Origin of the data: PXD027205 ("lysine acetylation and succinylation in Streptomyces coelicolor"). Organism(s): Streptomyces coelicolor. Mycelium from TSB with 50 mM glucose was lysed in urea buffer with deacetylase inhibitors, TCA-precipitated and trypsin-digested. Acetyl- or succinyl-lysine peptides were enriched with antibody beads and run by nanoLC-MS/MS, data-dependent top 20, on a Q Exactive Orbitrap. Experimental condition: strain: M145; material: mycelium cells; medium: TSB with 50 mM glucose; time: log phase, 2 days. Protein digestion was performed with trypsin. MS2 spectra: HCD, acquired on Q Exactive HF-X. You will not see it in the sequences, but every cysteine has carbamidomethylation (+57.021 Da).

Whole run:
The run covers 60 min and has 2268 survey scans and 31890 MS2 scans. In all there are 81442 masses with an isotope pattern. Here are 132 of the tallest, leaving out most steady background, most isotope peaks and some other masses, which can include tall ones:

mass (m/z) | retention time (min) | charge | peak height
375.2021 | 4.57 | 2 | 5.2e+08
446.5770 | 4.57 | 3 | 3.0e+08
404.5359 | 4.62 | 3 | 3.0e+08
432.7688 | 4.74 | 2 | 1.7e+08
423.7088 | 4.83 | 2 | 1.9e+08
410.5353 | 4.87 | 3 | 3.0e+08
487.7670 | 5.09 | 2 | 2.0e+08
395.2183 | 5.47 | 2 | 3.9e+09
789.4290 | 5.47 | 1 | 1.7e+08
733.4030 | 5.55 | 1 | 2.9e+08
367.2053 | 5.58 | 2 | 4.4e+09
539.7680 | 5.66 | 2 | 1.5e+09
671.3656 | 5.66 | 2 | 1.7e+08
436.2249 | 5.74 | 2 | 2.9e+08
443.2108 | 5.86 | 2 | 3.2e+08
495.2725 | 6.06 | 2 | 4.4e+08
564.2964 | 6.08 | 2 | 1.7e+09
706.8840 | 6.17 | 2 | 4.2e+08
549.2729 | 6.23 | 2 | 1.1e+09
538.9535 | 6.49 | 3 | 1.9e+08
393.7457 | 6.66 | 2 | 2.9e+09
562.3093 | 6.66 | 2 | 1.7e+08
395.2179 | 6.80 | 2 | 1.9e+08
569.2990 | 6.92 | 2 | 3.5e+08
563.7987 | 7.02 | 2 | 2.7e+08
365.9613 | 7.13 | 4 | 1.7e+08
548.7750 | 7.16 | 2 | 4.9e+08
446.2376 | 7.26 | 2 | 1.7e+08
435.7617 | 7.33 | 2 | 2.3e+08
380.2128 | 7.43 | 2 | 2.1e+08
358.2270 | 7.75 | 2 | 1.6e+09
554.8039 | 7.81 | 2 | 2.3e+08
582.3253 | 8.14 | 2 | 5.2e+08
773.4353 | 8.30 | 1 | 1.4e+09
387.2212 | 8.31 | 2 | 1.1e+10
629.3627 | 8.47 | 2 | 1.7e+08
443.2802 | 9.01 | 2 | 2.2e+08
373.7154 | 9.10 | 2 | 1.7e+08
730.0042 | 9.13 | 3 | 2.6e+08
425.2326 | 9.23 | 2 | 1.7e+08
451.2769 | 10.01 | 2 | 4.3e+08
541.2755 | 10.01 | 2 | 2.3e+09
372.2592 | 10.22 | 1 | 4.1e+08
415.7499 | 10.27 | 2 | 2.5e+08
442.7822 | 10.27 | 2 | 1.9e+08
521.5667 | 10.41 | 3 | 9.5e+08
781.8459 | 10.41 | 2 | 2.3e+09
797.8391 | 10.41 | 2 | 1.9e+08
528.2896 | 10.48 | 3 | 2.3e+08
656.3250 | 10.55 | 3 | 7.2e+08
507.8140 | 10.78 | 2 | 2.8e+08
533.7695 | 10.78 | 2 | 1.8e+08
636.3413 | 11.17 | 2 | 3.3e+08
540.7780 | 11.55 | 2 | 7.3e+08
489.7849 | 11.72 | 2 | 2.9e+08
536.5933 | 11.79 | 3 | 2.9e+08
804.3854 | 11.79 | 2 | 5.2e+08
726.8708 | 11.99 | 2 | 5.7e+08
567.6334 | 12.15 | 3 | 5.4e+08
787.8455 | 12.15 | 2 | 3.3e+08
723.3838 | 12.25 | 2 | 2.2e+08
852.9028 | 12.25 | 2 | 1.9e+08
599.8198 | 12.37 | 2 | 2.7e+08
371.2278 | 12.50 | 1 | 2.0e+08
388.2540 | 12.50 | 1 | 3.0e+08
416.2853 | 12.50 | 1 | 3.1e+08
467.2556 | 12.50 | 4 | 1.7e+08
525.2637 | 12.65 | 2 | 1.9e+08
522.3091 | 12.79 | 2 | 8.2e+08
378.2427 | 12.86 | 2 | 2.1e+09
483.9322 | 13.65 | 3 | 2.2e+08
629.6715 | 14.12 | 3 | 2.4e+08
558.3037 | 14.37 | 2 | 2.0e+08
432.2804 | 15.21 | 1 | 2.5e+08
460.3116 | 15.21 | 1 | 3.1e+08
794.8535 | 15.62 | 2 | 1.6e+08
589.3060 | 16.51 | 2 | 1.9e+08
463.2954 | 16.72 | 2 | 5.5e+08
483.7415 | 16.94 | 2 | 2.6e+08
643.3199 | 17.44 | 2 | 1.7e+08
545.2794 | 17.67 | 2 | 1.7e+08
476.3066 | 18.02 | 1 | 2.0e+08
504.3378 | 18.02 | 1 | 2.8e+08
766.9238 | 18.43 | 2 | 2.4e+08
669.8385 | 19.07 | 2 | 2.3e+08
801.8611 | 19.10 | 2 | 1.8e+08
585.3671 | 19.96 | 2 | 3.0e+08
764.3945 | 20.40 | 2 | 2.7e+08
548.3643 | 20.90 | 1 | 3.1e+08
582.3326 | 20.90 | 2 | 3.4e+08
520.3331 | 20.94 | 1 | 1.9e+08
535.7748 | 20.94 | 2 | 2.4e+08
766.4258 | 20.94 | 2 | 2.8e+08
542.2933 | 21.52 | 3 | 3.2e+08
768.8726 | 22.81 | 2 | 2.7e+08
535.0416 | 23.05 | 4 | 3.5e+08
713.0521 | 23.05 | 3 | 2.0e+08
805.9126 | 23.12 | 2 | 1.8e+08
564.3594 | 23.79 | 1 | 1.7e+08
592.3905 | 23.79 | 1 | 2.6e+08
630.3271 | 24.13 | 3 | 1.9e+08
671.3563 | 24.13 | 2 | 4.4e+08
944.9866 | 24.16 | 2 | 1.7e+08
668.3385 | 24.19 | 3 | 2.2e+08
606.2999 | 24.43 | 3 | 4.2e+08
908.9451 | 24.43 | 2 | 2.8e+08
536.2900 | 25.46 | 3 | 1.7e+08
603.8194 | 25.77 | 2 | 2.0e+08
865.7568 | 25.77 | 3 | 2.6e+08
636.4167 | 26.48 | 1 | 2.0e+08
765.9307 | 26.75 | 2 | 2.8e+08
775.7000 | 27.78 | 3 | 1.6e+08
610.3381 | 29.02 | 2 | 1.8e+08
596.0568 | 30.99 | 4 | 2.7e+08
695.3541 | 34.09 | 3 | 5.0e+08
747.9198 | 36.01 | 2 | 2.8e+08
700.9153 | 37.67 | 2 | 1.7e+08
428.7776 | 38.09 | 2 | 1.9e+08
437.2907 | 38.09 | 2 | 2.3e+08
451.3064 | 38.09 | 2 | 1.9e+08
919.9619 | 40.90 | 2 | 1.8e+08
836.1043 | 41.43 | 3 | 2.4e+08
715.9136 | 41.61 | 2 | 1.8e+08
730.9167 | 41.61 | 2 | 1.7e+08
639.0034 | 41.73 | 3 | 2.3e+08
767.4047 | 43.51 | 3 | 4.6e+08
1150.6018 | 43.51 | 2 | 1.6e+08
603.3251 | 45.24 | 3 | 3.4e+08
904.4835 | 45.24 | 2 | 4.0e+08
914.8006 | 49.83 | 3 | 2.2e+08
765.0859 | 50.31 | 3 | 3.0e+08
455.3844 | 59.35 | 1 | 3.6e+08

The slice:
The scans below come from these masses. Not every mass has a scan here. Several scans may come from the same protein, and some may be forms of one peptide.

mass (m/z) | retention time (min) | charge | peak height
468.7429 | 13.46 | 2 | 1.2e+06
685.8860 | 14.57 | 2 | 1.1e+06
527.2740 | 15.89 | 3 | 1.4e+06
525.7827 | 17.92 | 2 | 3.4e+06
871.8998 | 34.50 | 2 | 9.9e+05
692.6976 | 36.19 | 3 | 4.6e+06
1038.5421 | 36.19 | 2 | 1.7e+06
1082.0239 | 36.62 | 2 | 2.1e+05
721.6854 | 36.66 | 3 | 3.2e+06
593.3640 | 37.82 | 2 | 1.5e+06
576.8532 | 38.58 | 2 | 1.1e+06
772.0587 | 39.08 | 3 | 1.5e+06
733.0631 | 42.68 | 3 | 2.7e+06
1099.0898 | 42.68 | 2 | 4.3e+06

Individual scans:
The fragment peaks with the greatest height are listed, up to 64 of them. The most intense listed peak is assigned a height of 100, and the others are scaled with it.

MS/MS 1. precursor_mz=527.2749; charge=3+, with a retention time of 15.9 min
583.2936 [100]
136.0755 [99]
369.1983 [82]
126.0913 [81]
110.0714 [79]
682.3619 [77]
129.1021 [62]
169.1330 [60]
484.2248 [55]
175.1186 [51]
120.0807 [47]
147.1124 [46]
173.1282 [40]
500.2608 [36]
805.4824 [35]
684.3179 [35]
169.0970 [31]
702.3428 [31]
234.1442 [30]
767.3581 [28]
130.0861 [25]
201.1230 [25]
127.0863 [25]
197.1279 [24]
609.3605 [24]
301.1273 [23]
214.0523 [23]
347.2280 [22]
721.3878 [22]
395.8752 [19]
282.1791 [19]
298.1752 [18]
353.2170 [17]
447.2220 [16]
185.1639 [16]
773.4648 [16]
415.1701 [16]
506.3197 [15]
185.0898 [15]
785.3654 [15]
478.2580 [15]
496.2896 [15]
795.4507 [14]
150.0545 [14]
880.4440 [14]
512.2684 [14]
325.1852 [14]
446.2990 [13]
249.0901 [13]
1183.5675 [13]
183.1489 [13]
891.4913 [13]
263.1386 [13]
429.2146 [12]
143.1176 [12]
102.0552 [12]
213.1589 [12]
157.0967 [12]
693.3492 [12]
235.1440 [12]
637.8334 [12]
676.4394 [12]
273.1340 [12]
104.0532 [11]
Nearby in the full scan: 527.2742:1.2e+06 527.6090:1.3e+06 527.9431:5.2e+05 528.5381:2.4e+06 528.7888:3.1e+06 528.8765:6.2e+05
Interpretation: PVTVDGDTLVVDGHR, probability 0.99
From: Glyceraldehyde-3-phosphate dehydrogenase (gap2, Q93J08)
Peaks accounted for: y5 at 583.2936, y3 at 369.1983, imm(H) at 110.0714, y6 at 682.3619, a2 at 169.1330, y4 at 484.2248, y1 at 175.1186, b7 at 684.3179, b8-H2O at 767.3581, b2 at 197.1279, b3 at 298.1752, b8 at 785.3654, y7 at 795.4507, b9-H2O at 880.4440, b5 at 512.2684, y11 at 1183.5675

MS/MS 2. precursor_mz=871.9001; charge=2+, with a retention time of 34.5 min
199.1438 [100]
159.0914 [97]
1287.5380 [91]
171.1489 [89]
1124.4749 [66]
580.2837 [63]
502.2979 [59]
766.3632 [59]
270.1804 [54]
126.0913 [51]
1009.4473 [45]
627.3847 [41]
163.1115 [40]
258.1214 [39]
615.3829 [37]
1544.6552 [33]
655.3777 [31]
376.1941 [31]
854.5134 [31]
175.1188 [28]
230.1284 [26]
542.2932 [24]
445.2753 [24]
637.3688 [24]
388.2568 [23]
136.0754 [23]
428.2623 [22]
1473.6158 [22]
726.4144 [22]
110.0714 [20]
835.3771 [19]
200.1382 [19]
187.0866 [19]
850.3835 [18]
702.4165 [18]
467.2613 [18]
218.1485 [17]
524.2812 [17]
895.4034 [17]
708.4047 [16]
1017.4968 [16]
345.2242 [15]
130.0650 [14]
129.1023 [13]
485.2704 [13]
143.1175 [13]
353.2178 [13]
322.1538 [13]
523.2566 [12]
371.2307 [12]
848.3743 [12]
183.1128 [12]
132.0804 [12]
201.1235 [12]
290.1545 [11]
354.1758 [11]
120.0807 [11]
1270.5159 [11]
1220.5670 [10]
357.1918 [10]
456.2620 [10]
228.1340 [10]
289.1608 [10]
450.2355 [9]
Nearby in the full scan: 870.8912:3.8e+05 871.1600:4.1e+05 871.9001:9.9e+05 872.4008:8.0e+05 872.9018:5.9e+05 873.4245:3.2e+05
Interpretation: VVAWYDNEWGFSNR, probability 0.99
From: Glyceraldehyde-3-phosphate dehydrogenase (gap2, Q93J08)
Peaks accounted for: b2 at 199.1438, imm(W) at 159.0914, y10 at 1287.5380, a2 at 171.1489, y9 at 1124.4749, y5 at 580.2837, y6 at 766.3632, b3 at 270.1804, y8 at 1009.4473, internal-AW at 258.1214, y12 at 1544.6552, y3 at 376.1941, y1 at 175.1188, internal-AW-CO at 230.1284, imm(Y) at 136.0754, a4 at 428.2623, y11 at 1473.6158, y7 at 895.4034, y4 at 523.2566, imm(F) at 120.0807, y10-NH3 at 1270.5159, internal-VAW at 357.1918, b4 at 456.2620, y2 at 289.1608

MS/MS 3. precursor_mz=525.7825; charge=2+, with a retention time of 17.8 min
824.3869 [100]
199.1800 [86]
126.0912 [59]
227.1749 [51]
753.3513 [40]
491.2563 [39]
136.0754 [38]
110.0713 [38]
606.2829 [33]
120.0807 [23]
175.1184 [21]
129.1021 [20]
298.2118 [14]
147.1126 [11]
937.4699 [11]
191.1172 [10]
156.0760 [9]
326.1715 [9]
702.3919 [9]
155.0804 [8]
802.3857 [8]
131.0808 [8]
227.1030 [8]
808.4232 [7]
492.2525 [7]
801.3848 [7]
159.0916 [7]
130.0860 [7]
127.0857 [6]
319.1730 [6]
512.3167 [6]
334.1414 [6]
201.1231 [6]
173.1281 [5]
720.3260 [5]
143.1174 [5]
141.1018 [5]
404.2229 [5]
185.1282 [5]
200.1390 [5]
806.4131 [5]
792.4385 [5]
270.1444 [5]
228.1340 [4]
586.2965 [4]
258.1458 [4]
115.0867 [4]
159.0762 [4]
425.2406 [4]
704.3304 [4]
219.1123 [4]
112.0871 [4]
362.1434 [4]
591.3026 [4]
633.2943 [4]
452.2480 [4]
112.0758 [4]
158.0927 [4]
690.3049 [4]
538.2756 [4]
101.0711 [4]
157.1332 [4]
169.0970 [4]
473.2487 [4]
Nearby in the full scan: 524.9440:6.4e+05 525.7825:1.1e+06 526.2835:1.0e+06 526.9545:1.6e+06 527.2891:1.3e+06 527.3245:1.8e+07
Interpretation: LLAFDSTAGR, probability 0.99
From: Glyceraldehyde-3-phosphate dehydrogenase (gap2, Q93J08)
Peaks accounted for: y8 at 824.3869, a2 at 199.1800, b2 at 227.1749, y7 at 753.3513, y5 at 491.2563, y6 at 606.2829, imm(F) at 120.0807, y1 at 175.1184, b3 at 298.2118, y9 at 937.4699, internal-AF-CO at 191.1172, internal-AFD at 334.1414, y4 at 404.2229, internal-LA at 185.1282, internal-AF at 219.1123, imm(R-NH3) at 112.0871, y1-NH3 at 158.0927, internal-LA-CO at 157.1332, y5-H2O at 473.2487

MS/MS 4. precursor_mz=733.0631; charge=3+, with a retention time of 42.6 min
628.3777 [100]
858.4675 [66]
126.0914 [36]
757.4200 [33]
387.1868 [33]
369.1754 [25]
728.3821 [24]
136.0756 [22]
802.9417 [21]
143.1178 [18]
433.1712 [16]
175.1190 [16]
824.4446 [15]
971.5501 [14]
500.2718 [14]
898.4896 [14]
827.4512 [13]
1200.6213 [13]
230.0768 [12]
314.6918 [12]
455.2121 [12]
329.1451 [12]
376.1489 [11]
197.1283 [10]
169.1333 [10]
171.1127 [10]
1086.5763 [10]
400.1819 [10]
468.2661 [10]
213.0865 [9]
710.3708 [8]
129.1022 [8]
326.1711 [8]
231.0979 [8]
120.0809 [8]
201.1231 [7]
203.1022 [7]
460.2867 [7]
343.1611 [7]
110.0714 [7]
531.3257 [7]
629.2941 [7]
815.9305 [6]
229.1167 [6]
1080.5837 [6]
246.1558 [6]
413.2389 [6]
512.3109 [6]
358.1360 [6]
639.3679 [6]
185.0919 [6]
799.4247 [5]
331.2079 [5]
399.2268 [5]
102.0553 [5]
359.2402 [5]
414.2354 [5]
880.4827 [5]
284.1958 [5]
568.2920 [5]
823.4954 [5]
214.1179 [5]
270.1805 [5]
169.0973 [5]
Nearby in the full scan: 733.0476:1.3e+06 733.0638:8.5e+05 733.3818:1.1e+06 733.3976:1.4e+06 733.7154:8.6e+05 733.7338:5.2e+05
Interpretation: DTK[Acetyl]LEVVAVNDLTEPATLAR, probability 0.99
From: Glyceraldehyde-3-phosphate dehydrogenase (gap2, Q93J08)
Peaks accounted for: y6 at 628.3777, y8 at 858.4675, imm(K(ac)-NH3) at 126.0914, y7 at 757.4200, b3 at 387.1868, b3-H2O at 369.1754, b6 at 728.3821, imm(K(ac)) at 143.1178, y1 at 175.1190, y9 at 971.5501, b4 at 500.2718, b8 at 898.4896, b7 at 827.4512, y11 at 1200.6213, internal-ND at 230.0768, y6++ at 314.6918, internal-VND at 329.1451, internal-VA at 171.1127, y10 at 1086.5763, internal-AVND at 400.1819, internal-TE-H2O at 213.0865, b6-H2O at 710.3708, internal-TE at 231.0979, internal-EV-CO at 201.1231, internal-TE-CO at 203.1022, y4 at 460.2867, internal-NDL at 343.1611, y5 at 531.3257, internal-EV at 229.1167, y2 at 246.1558, internal-K[Acetyl]LE at 413.2389, internal-K[Acetyl]LEV at 512.3109, b3-H2O++ at 185.0919, internal-EVVA at 399.2268, imm(E) at 102.0553, y3 at 359.2402, b8-H2O at 880.4827, internal-K[Acetyl]L at 284.1958, internal-VN at 214.1179, internal-VVA at 270.1805, internal-PA at 169.0973

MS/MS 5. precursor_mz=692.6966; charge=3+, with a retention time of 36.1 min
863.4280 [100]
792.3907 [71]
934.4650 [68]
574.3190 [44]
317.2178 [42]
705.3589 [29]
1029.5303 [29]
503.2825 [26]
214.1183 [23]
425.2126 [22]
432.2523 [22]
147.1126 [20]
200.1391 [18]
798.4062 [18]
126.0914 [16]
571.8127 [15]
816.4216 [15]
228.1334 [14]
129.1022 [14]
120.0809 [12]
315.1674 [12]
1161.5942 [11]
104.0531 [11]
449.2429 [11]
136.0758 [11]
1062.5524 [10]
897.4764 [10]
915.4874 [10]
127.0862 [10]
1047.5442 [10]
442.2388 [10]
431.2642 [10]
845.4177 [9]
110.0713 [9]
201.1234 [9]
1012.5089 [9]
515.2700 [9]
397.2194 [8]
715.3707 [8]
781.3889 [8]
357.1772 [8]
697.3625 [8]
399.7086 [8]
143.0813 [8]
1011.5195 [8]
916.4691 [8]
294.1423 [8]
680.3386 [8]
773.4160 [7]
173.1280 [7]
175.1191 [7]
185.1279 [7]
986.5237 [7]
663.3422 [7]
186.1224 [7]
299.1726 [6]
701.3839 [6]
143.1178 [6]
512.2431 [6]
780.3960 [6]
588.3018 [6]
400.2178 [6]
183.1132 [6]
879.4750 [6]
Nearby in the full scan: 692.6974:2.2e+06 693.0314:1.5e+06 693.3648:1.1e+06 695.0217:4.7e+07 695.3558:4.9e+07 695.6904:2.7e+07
Interpretation: GGVGK[Carbamyl]SSVTVNLAASMAADGLK, probability 0.85
From: Iron-sulfur cluster carrier protein (SCO5152, Q9FBK6)
Peaks accounted for: y9 at 863.4280, y8 at 792.3907, y10 at 934.4650, y6 at 574.3190, y3 at 317.2178, y7 at 705.3589, b11 at 1029.5303, y5 at 503.2825, b3 at 214.1183, b5-NH3 at 425.2126, y1 at 147.1126, internal-NL-CO at 200.1391, b9-H2O at 798.4062, b12++ at 571.8127, b9 at 816.4216, internal-NL at 228.1334, y1-H2O at 129.1022, internal-TVN at 315.1674, y12 at 1161.5942, imm(M) at 104.0531, b10-H2O++ at 449.2429, b10-H2O at 897.4764, b10 at 915.4874, y11 at 1047.5442, b5 at 442.2388, y9-H2O at 845.4177, internal-VT at 201.1234, b11-NH3 at 1012.5089, b11++ at 515.2700, b8 at 715.3707, internal-ADGL at 357.1772, b8-H2O at 697.3625, b9-H2O++ at 399.7086, internal-AA at 143.0813, b11-H2O at 1011.5195, internal-VT-CO at 173.1280, internal-LA at 185.1279, a3 at 186.1224, internal-NLA at 299.1726, b6-NH3 at 512.2431, internal-VT-H2O at 183.1132

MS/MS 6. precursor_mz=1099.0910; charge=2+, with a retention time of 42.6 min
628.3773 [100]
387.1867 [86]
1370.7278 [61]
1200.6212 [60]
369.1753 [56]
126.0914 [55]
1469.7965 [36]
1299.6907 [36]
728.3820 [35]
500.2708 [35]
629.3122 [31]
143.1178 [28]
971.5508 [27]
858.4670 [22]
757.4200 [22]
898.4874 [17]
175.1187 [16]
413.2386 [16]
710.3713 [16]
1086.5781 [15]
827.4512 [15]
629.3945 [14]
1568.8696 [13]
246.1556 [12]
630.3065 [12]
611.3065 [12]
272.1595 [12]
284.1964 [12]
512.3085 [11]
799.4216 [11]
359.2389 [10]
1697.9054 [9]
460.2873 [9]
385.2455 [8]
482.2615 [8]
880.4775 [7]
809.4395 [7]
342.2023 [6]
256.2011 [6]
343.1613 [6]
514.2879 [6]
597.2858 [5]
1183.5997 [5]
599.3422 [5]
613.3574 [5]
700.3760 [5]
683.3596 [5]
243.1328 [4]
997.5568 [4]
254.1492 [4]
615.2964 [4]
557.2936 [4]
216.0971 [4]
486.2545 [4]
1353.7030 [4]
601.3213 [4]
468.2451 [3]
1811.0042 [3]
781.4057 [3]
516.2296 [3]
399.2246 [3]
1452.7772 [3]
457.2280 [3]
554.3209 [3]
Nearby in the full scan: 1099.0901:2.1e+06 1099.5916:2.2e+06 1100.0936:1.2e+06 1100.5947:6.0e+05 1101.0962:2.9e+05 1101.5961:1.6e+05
The same neutral mass as scan 4, in a different charge state and at about the same time. Shared peaks include that scan's y3, y4, y6, y7, y8, y9, y10 and y11.
Interpretation: DTK[Acetyl]LEVVAVNDLTEPATLAR, probability 0.99
From: Glyceraldehyde-3-phosphate dehydrogenase (gap2, Q93J08)
Peaks accounted for: y6 at 628.3773, b3 at 387.1867, y13 at 1370.7278, y11 at 1200.6212, b3-H2O at 369.1753, imm(K(ac)-NH3) at 126.0914, y14 at 1469.7965, y12 at 1299.6907, b6 at 728.3820, b4 at 500.2708, b5 at 629.3122, imm(K(ac)) at 143.1178, y9 at 971.5508, y8 at 858.4670, y7 at 757.4200, b8 at 898.4874, y1 at 175.1187, internal-K[Acetyl]LE at 413.2386, b6-H2O at 710.3713, y10 at 1086.5781, b7 at 827.4512, y15 at 1568.8696, y2 at 246.1556, b5-H2O at 611.3065, internal-TK[Acetyl] at 272.1595, internal-K[Acetyl]L at 284.1964, internal-K[Acetyl]LEV at 512.3085, y3 at 359.2389, y16 at 1697.9054, y4 at 460.2873, internal-TK[Acetyl]L at 385.2455, b4-H2O at 482.2615, b8-H2O at 880.4775, b7-H2O at 809.4395, internal-LEV at 342.2023, internal-K[Acetyl]L-CO at 256.2011, internal-NDL at 343.1613, internal-TK[Acetyl]LE at 514.2879, y11-NH3 at 1183.5997, internal-LE at 243.1328, b9 at 997.5568, internal-TK[Acetyl]-H2O at 254.1492, y13-NH3 at 1353.7030, a5 at 601.3213, y17 at 1811.0042, internal-EVVA at 399.2246, y14-NH3 at 1452.7772

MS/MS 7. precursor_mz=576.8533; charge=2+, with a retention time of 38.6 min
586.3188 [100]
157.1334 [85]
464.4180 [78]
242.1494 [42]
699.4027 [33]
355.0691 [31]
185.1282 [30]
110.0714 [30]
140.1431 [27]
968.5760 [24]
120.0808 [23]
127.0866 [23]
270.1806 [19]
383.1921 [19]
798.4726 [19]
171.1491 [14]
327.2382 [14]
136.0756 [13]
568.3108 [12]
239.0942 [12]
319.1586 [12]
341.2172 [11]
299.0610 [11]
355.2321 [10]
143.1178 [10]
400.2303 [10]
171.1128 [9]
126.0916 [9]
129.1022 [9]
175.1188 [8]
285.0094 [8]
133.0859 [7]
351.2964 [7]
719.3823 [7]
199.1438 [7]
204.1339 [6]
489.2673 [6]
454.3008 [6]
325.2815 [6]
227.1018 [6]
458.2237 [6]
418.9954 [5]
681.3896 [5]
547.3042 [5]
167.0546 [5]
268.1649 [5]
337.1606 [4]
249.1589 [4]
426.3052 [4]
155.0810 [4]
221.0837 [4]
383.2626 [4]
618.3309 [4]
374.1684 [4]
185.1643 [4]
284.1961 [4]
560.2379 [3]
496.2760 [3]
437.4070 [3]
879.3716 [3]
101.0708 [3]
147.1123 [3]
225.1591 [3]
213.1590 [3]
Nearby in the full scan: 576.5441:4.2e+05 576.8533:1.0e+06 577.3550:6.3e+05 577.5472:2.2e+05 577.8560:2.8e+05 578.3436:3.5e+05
Interpretation: AIGLVLPGLDGK, probability 0.99
From: Glyceraldehyde-3-phosphate dehydrogenase (gap2, Q93J08)
Peaks accounted for: y6 at 586.3188, a2 at 157.1334, b3 at 242.1494, y7 at 699.4027, b2 at 185.1282, y10 at 968.5760, internal-PG-CO at 127.0866, internal-GLV at 270.1806, internal-PGLD at 383.1921, y8 at 798.4726, a4 at 327.2382, y6-H2O at 568.3108, y3 at 319.1586, b4 at 355.2321, internal-IG-CO at 143.1178, internal-IG at 171.1128, y1-H2O at 129.1022, y2 at 204.1339, y5 at 489.2673, b5 at 454.3008, y7-H2O at 681.3896, internal-LPG at 268.1649, a5 at 426.3052, internal-PG at 155.0810, internal-IGLV at 383.2626, internal-LV-CO at 185.1643, internal-IGL at 284.1961, y1 at 147.1123, internal-LV at 213.1590

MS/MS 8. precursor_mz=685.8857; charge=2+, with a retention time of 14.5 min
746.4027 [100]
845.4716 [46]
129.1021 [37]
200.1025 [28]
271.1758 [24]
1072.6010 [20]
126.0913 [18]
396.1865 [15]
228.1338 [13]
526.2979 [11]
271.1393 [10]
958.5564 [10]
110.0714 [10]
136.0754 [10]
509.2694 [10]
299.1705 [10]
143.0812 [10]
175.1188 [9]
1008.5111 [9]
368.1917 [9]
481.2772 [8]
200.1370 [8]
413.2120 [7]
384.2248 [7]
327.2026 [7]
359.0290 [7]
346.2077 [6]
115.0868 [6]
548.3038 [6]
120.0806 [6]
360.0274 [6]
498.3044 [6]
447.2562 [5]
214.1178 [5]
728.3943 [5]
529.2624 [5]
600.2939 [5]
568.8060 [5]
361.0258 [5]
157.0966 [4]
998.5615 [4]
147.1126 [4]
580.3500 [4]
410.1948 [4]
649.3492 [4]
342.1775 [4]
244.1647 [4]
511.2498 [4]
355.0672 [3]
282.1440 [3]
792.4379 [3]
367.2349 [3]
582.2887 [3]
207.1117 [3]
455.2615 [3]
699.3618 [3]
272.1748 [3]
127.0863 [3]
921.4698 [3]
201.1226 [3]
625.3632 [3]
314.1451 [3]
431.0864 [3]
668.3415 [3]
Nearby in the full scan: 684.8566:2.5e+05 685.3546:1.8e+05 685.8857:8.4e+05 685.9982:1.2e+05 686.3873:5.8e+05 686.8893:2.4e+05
Interpretation: AAGVNIVPTTTGAAK, probability 0.99
From: Glyceraldehyde-3-phosphate dehydrogenase (gap2, Q93J08)
Peaks accounted for: y8 at 746.4027, y9 at 845.4716, y1-H2O at 129.1021, b3 at 200.1025, y3-H2O at 271.1758, y11 at 1072.6010, b5-NH3 at 396.1865, internal-NI at 228.1338, b6 at 526.2979, internal-GVN at 271.1393, y10 at 958.5564, b6-NH3 at 509.2694, b4 at 299.1705, b2 at 143.0812, y2-H2O at 200.1370, b5 at 413.2120, internal-GVNI at 384.2248, internal-VNI at 327.2026, y4 at 346.2077, a2 at 115.0868, y6 at 548.3038, a6 at 498.3044, y5 at 447.2562, internal-VN at 214.1178, y8-H2O at 728.3943, internal-PTTTGA at 529.2624, internal-GV at 157.0966, y1 at 147.1126, y7 at 649.3492, internal-AGVN at 342.1775, y2-NH3 at 201.1226, b7 at 625.3632

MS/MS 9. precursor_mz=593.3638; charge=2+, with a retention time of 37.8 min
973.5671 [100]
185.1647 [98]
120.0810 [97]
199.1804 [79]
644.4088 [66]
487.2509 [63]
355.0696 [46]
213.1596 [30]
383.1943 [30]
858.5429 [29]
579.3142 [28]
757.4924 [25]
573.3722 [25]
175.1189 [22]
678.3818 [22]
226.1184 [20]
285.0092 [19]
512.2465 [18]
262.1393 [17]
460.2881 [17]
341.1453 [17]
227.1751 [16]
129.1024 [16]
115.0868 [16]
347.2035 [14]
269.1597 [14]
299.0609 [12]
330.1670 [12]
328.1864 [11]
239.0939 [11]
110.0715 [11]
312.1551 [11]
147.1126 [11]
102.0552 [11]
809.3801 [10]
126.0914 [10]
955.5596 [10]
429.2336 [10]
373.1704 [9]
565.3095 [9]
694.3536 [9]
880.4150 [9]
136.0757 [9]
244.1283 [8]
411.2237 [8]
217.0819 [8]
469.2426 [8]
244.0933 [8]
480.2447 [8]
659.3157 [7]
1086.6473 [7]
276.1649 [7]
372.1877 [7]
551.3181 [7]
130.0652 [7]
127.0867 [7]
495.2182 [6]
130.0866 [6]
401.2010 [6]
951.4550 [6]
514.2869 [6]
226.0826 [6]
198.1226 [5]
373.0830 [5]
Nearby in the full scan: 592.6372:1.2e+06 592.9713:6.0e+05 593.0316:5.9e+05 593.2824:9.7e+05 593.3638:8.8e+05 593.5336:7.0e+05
Interpretation: VIDTLALLATR, probability 0.99
From: Glyceraldehyde-3-phosphate dehydrogenase (gap2, Q93J08)
Peaks accounted for: y9 at 973.5671, a2 at 185.1647, y6 at 644.4088, b2 at 213.1596, y8 at 858.5429, y7 at 757.4924, y5 at 573.3722, y1 at 175.1189, y4 at 460.2881, y3 at 347.2035, internal-IDT at 330.1670, b3 at 328.1864, internal-IDT-H2O at 312.1551, y9-H2O at 955.5596, b4 at 429.2336, b4-H2O at 411.2237, y10 at 1086.6473, y2 at 276.1649, internal-DTLA at 401.2010

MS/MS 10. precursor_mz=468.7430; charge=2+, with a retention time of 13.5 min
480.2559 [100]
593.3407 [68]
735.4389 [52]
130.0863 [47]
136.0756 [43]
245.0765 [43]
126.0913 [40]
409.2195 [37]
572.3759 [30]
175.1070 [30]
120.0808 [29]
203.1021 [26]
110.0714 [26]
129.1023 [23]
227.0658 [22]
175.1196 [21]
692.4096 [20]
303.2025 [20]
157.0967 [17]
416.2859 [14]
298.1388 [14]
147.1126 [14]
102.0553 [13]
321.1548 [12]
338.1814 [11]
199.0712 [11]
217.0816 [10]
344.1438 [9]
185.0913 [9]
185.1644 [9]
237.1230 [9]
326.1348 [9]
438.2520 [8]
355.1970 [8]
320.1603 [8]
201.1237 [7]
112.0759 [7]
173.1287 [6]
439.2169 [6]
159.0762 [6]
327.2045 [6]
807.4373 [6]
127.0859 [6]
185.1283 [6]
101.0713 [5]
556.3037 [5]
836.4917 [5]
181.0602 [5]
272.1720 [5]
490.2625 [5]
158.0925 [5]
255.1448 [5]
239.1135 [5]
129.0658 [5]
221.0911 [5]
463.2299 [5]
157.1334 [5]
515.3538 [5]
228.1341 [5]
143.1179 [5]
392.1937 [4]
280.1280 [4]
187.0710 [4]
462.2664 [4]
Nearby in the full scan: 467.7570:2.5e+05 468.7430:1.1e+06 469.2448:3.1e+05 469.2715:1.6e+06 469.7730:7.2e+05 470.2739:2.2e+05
Interpretation: EDVLAAYR, probability 0.99
From: Glyceraldehyde-3-phosphate dehydrogenase (gap2, Q93J08)
Peaks accounted for: y4 at 480.2559, y5 at 593.3407, imm(Y) at 136.0756, b2 at 245.0765, y3 at 409.2195, b2-H2O at 227.0658, y1 at 175.1196, y6 at 692.4096, a1 at 102.0553, y2-NH3 at 321.1548, y2 at 338.1814, a2 at 217.0816, b3 at 344.1438, b3-H2O at 326.1348, b4-H2O at 439.2169, y7 at 807.4373, internal-LA at 185.1283, y1-NH3 at 158.0925, y4-NH3 at 463.2299, internal-LA-CO at 157.1334, y3-NH3 at 392.1937

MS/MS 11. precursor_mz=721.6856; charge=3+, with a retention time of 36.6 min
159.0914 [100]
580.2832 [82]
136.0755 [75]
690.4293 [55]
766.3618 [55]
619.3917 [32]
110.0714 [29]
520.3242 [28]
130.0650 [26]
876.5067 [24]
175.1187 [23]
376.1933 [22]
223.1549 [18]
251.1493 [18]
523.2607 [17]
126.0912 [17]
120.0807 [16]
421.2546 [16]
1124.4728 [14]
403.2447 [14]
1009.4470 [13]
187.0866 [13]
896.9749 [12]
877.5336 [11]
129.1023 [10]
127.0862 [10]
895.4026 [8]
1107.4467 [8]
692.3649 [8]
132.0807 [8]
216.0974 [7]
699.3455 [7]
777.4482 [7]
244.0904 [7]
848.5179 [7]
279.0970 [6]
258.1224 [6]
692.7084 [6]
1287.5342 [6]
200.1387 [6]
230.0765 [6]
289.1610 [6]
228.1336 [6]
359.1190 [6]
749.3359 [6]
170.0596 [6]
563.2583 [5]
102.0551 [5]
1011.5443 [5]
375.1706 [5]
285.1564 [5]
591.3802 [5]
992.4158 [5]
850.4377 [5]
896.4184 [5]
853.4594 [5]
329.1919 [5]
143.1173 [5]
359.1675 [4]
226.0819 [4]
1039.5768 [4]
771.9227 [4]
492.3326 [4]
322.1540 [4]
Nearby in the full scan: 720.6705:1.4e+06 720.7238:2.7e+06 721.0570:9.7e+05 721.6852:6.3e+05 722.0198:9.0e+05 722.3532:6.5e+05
Relative to scan 2, the neutral mass is about 420.25 Da heavier. The peaks in common include that scan's y3, y4, y5, y6, y7, y8, y9 and y10. Moved by the same mass: that scan's b2 to 619.3917 (b5 here), b3 to 690.4293 (b6 here), b4 to 876.5067 (b7 here).
Interpretation: HIK[Acetyl]VVAWYDNEWGFSNR, probability 0.99
From: Glyceraldehyde-3-phosphate dehydrogenase (gap2, Q93J08)
Peaks accounted for: imm(W) at 159.0914, y5 at 580.2832, imm(Y) at 136.0755, b6 at 690.4293, y6 at 766.3618, b5 at 619.3917, imm(H) at 110.0714, b4 at 520.3242, b7 at 876.5067, y1 at 175.1187, y3 at 376.1933, a2 at 223.1549, b2 at 251.1493, y4 at 523.2607, imm(K(ac)-NH3) at 126.0912, imm(F) at 120.0807, b3 at 421.2546, y9 at 1124.4728, b3-H2O at 403.2447, y8 at 1009.4470, y7 at 895.4026, y9-NH3 at 1107.4467, internal-NE-CO at 216.0974, b11++ at 699.3455, internal-NE at 244.0904, a7 at 848.5179, internal-YD at 279.0970, internal-AW at 258.1224, y10 at 1287.5342, internal-DN at 230.0765, y2 at 289.1610, internal-DNE at 359.1190, y6-NH3 at 749.3359, y5-NH3 at 563.2583, imm(E) at 102.0551, y6-NH3++ at 375.1706, y8-NH3 at 992.4158, imm(K(ac)) at 143.1173, y3-NH3 at 359.1675, internal-NE-H2O at 226.0819, b8 at 1039.5768

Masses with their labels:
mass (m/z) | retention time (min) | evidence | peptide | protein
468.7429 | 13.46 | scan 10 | EDVLAAYR | gap2
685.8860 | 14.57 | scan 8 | AAGVNIVPTTTGAAK | gap2
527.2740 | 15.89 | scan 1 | PVTVDGDTLVVDGHR | gap2
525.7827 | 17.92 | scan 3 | LLAFDSTAGR | gap2
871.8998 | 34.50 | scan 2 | VVAWYDNEWGFSNR | gap2
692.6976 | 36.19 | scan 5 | GGVGK[Carbamyl]SSVTVNLAASMAADGLK | Iron-sulfur cluster carrier protein (Q9FBK6)
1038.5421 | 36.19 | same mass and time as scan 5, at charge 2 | GGVGK[Carbamyl]SSVTVNLAASMAADGLK | Iron-sulfur cluster carrier protein (Q9FBK6)
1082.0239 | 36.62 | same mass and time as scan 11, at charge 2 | HIK[Acetyl]VVAWYDNEWGFSNR | gap2
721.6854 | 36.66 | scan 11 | HIK[Acetyl]VVAWYDNEWGFSNR | gap2
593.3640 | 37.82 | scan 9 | VIDTLALLATR | gap2
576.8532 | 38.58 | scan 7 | AIGLVLPGLDGK | gap2
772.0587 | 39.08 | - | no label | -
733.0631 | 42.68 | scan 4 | DTK[Acetyl]LEVVAVNDLTEPATLAR | gap2
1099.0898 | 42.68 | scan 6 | DTK[Acetyl]LEVVAVNDLTEPATLAR | gap2

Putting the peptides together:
- Scans 1, 2, 3, 4, 6, 7, 8, 9, 10 and 11: 9 peptides of Glyceraldehyde-3-phosphate dehydrogenase (gap2, Q93J08). These scans cover residues 24-53, 57-71, 200-226, 255-262 and 305-332 of its 332 residues.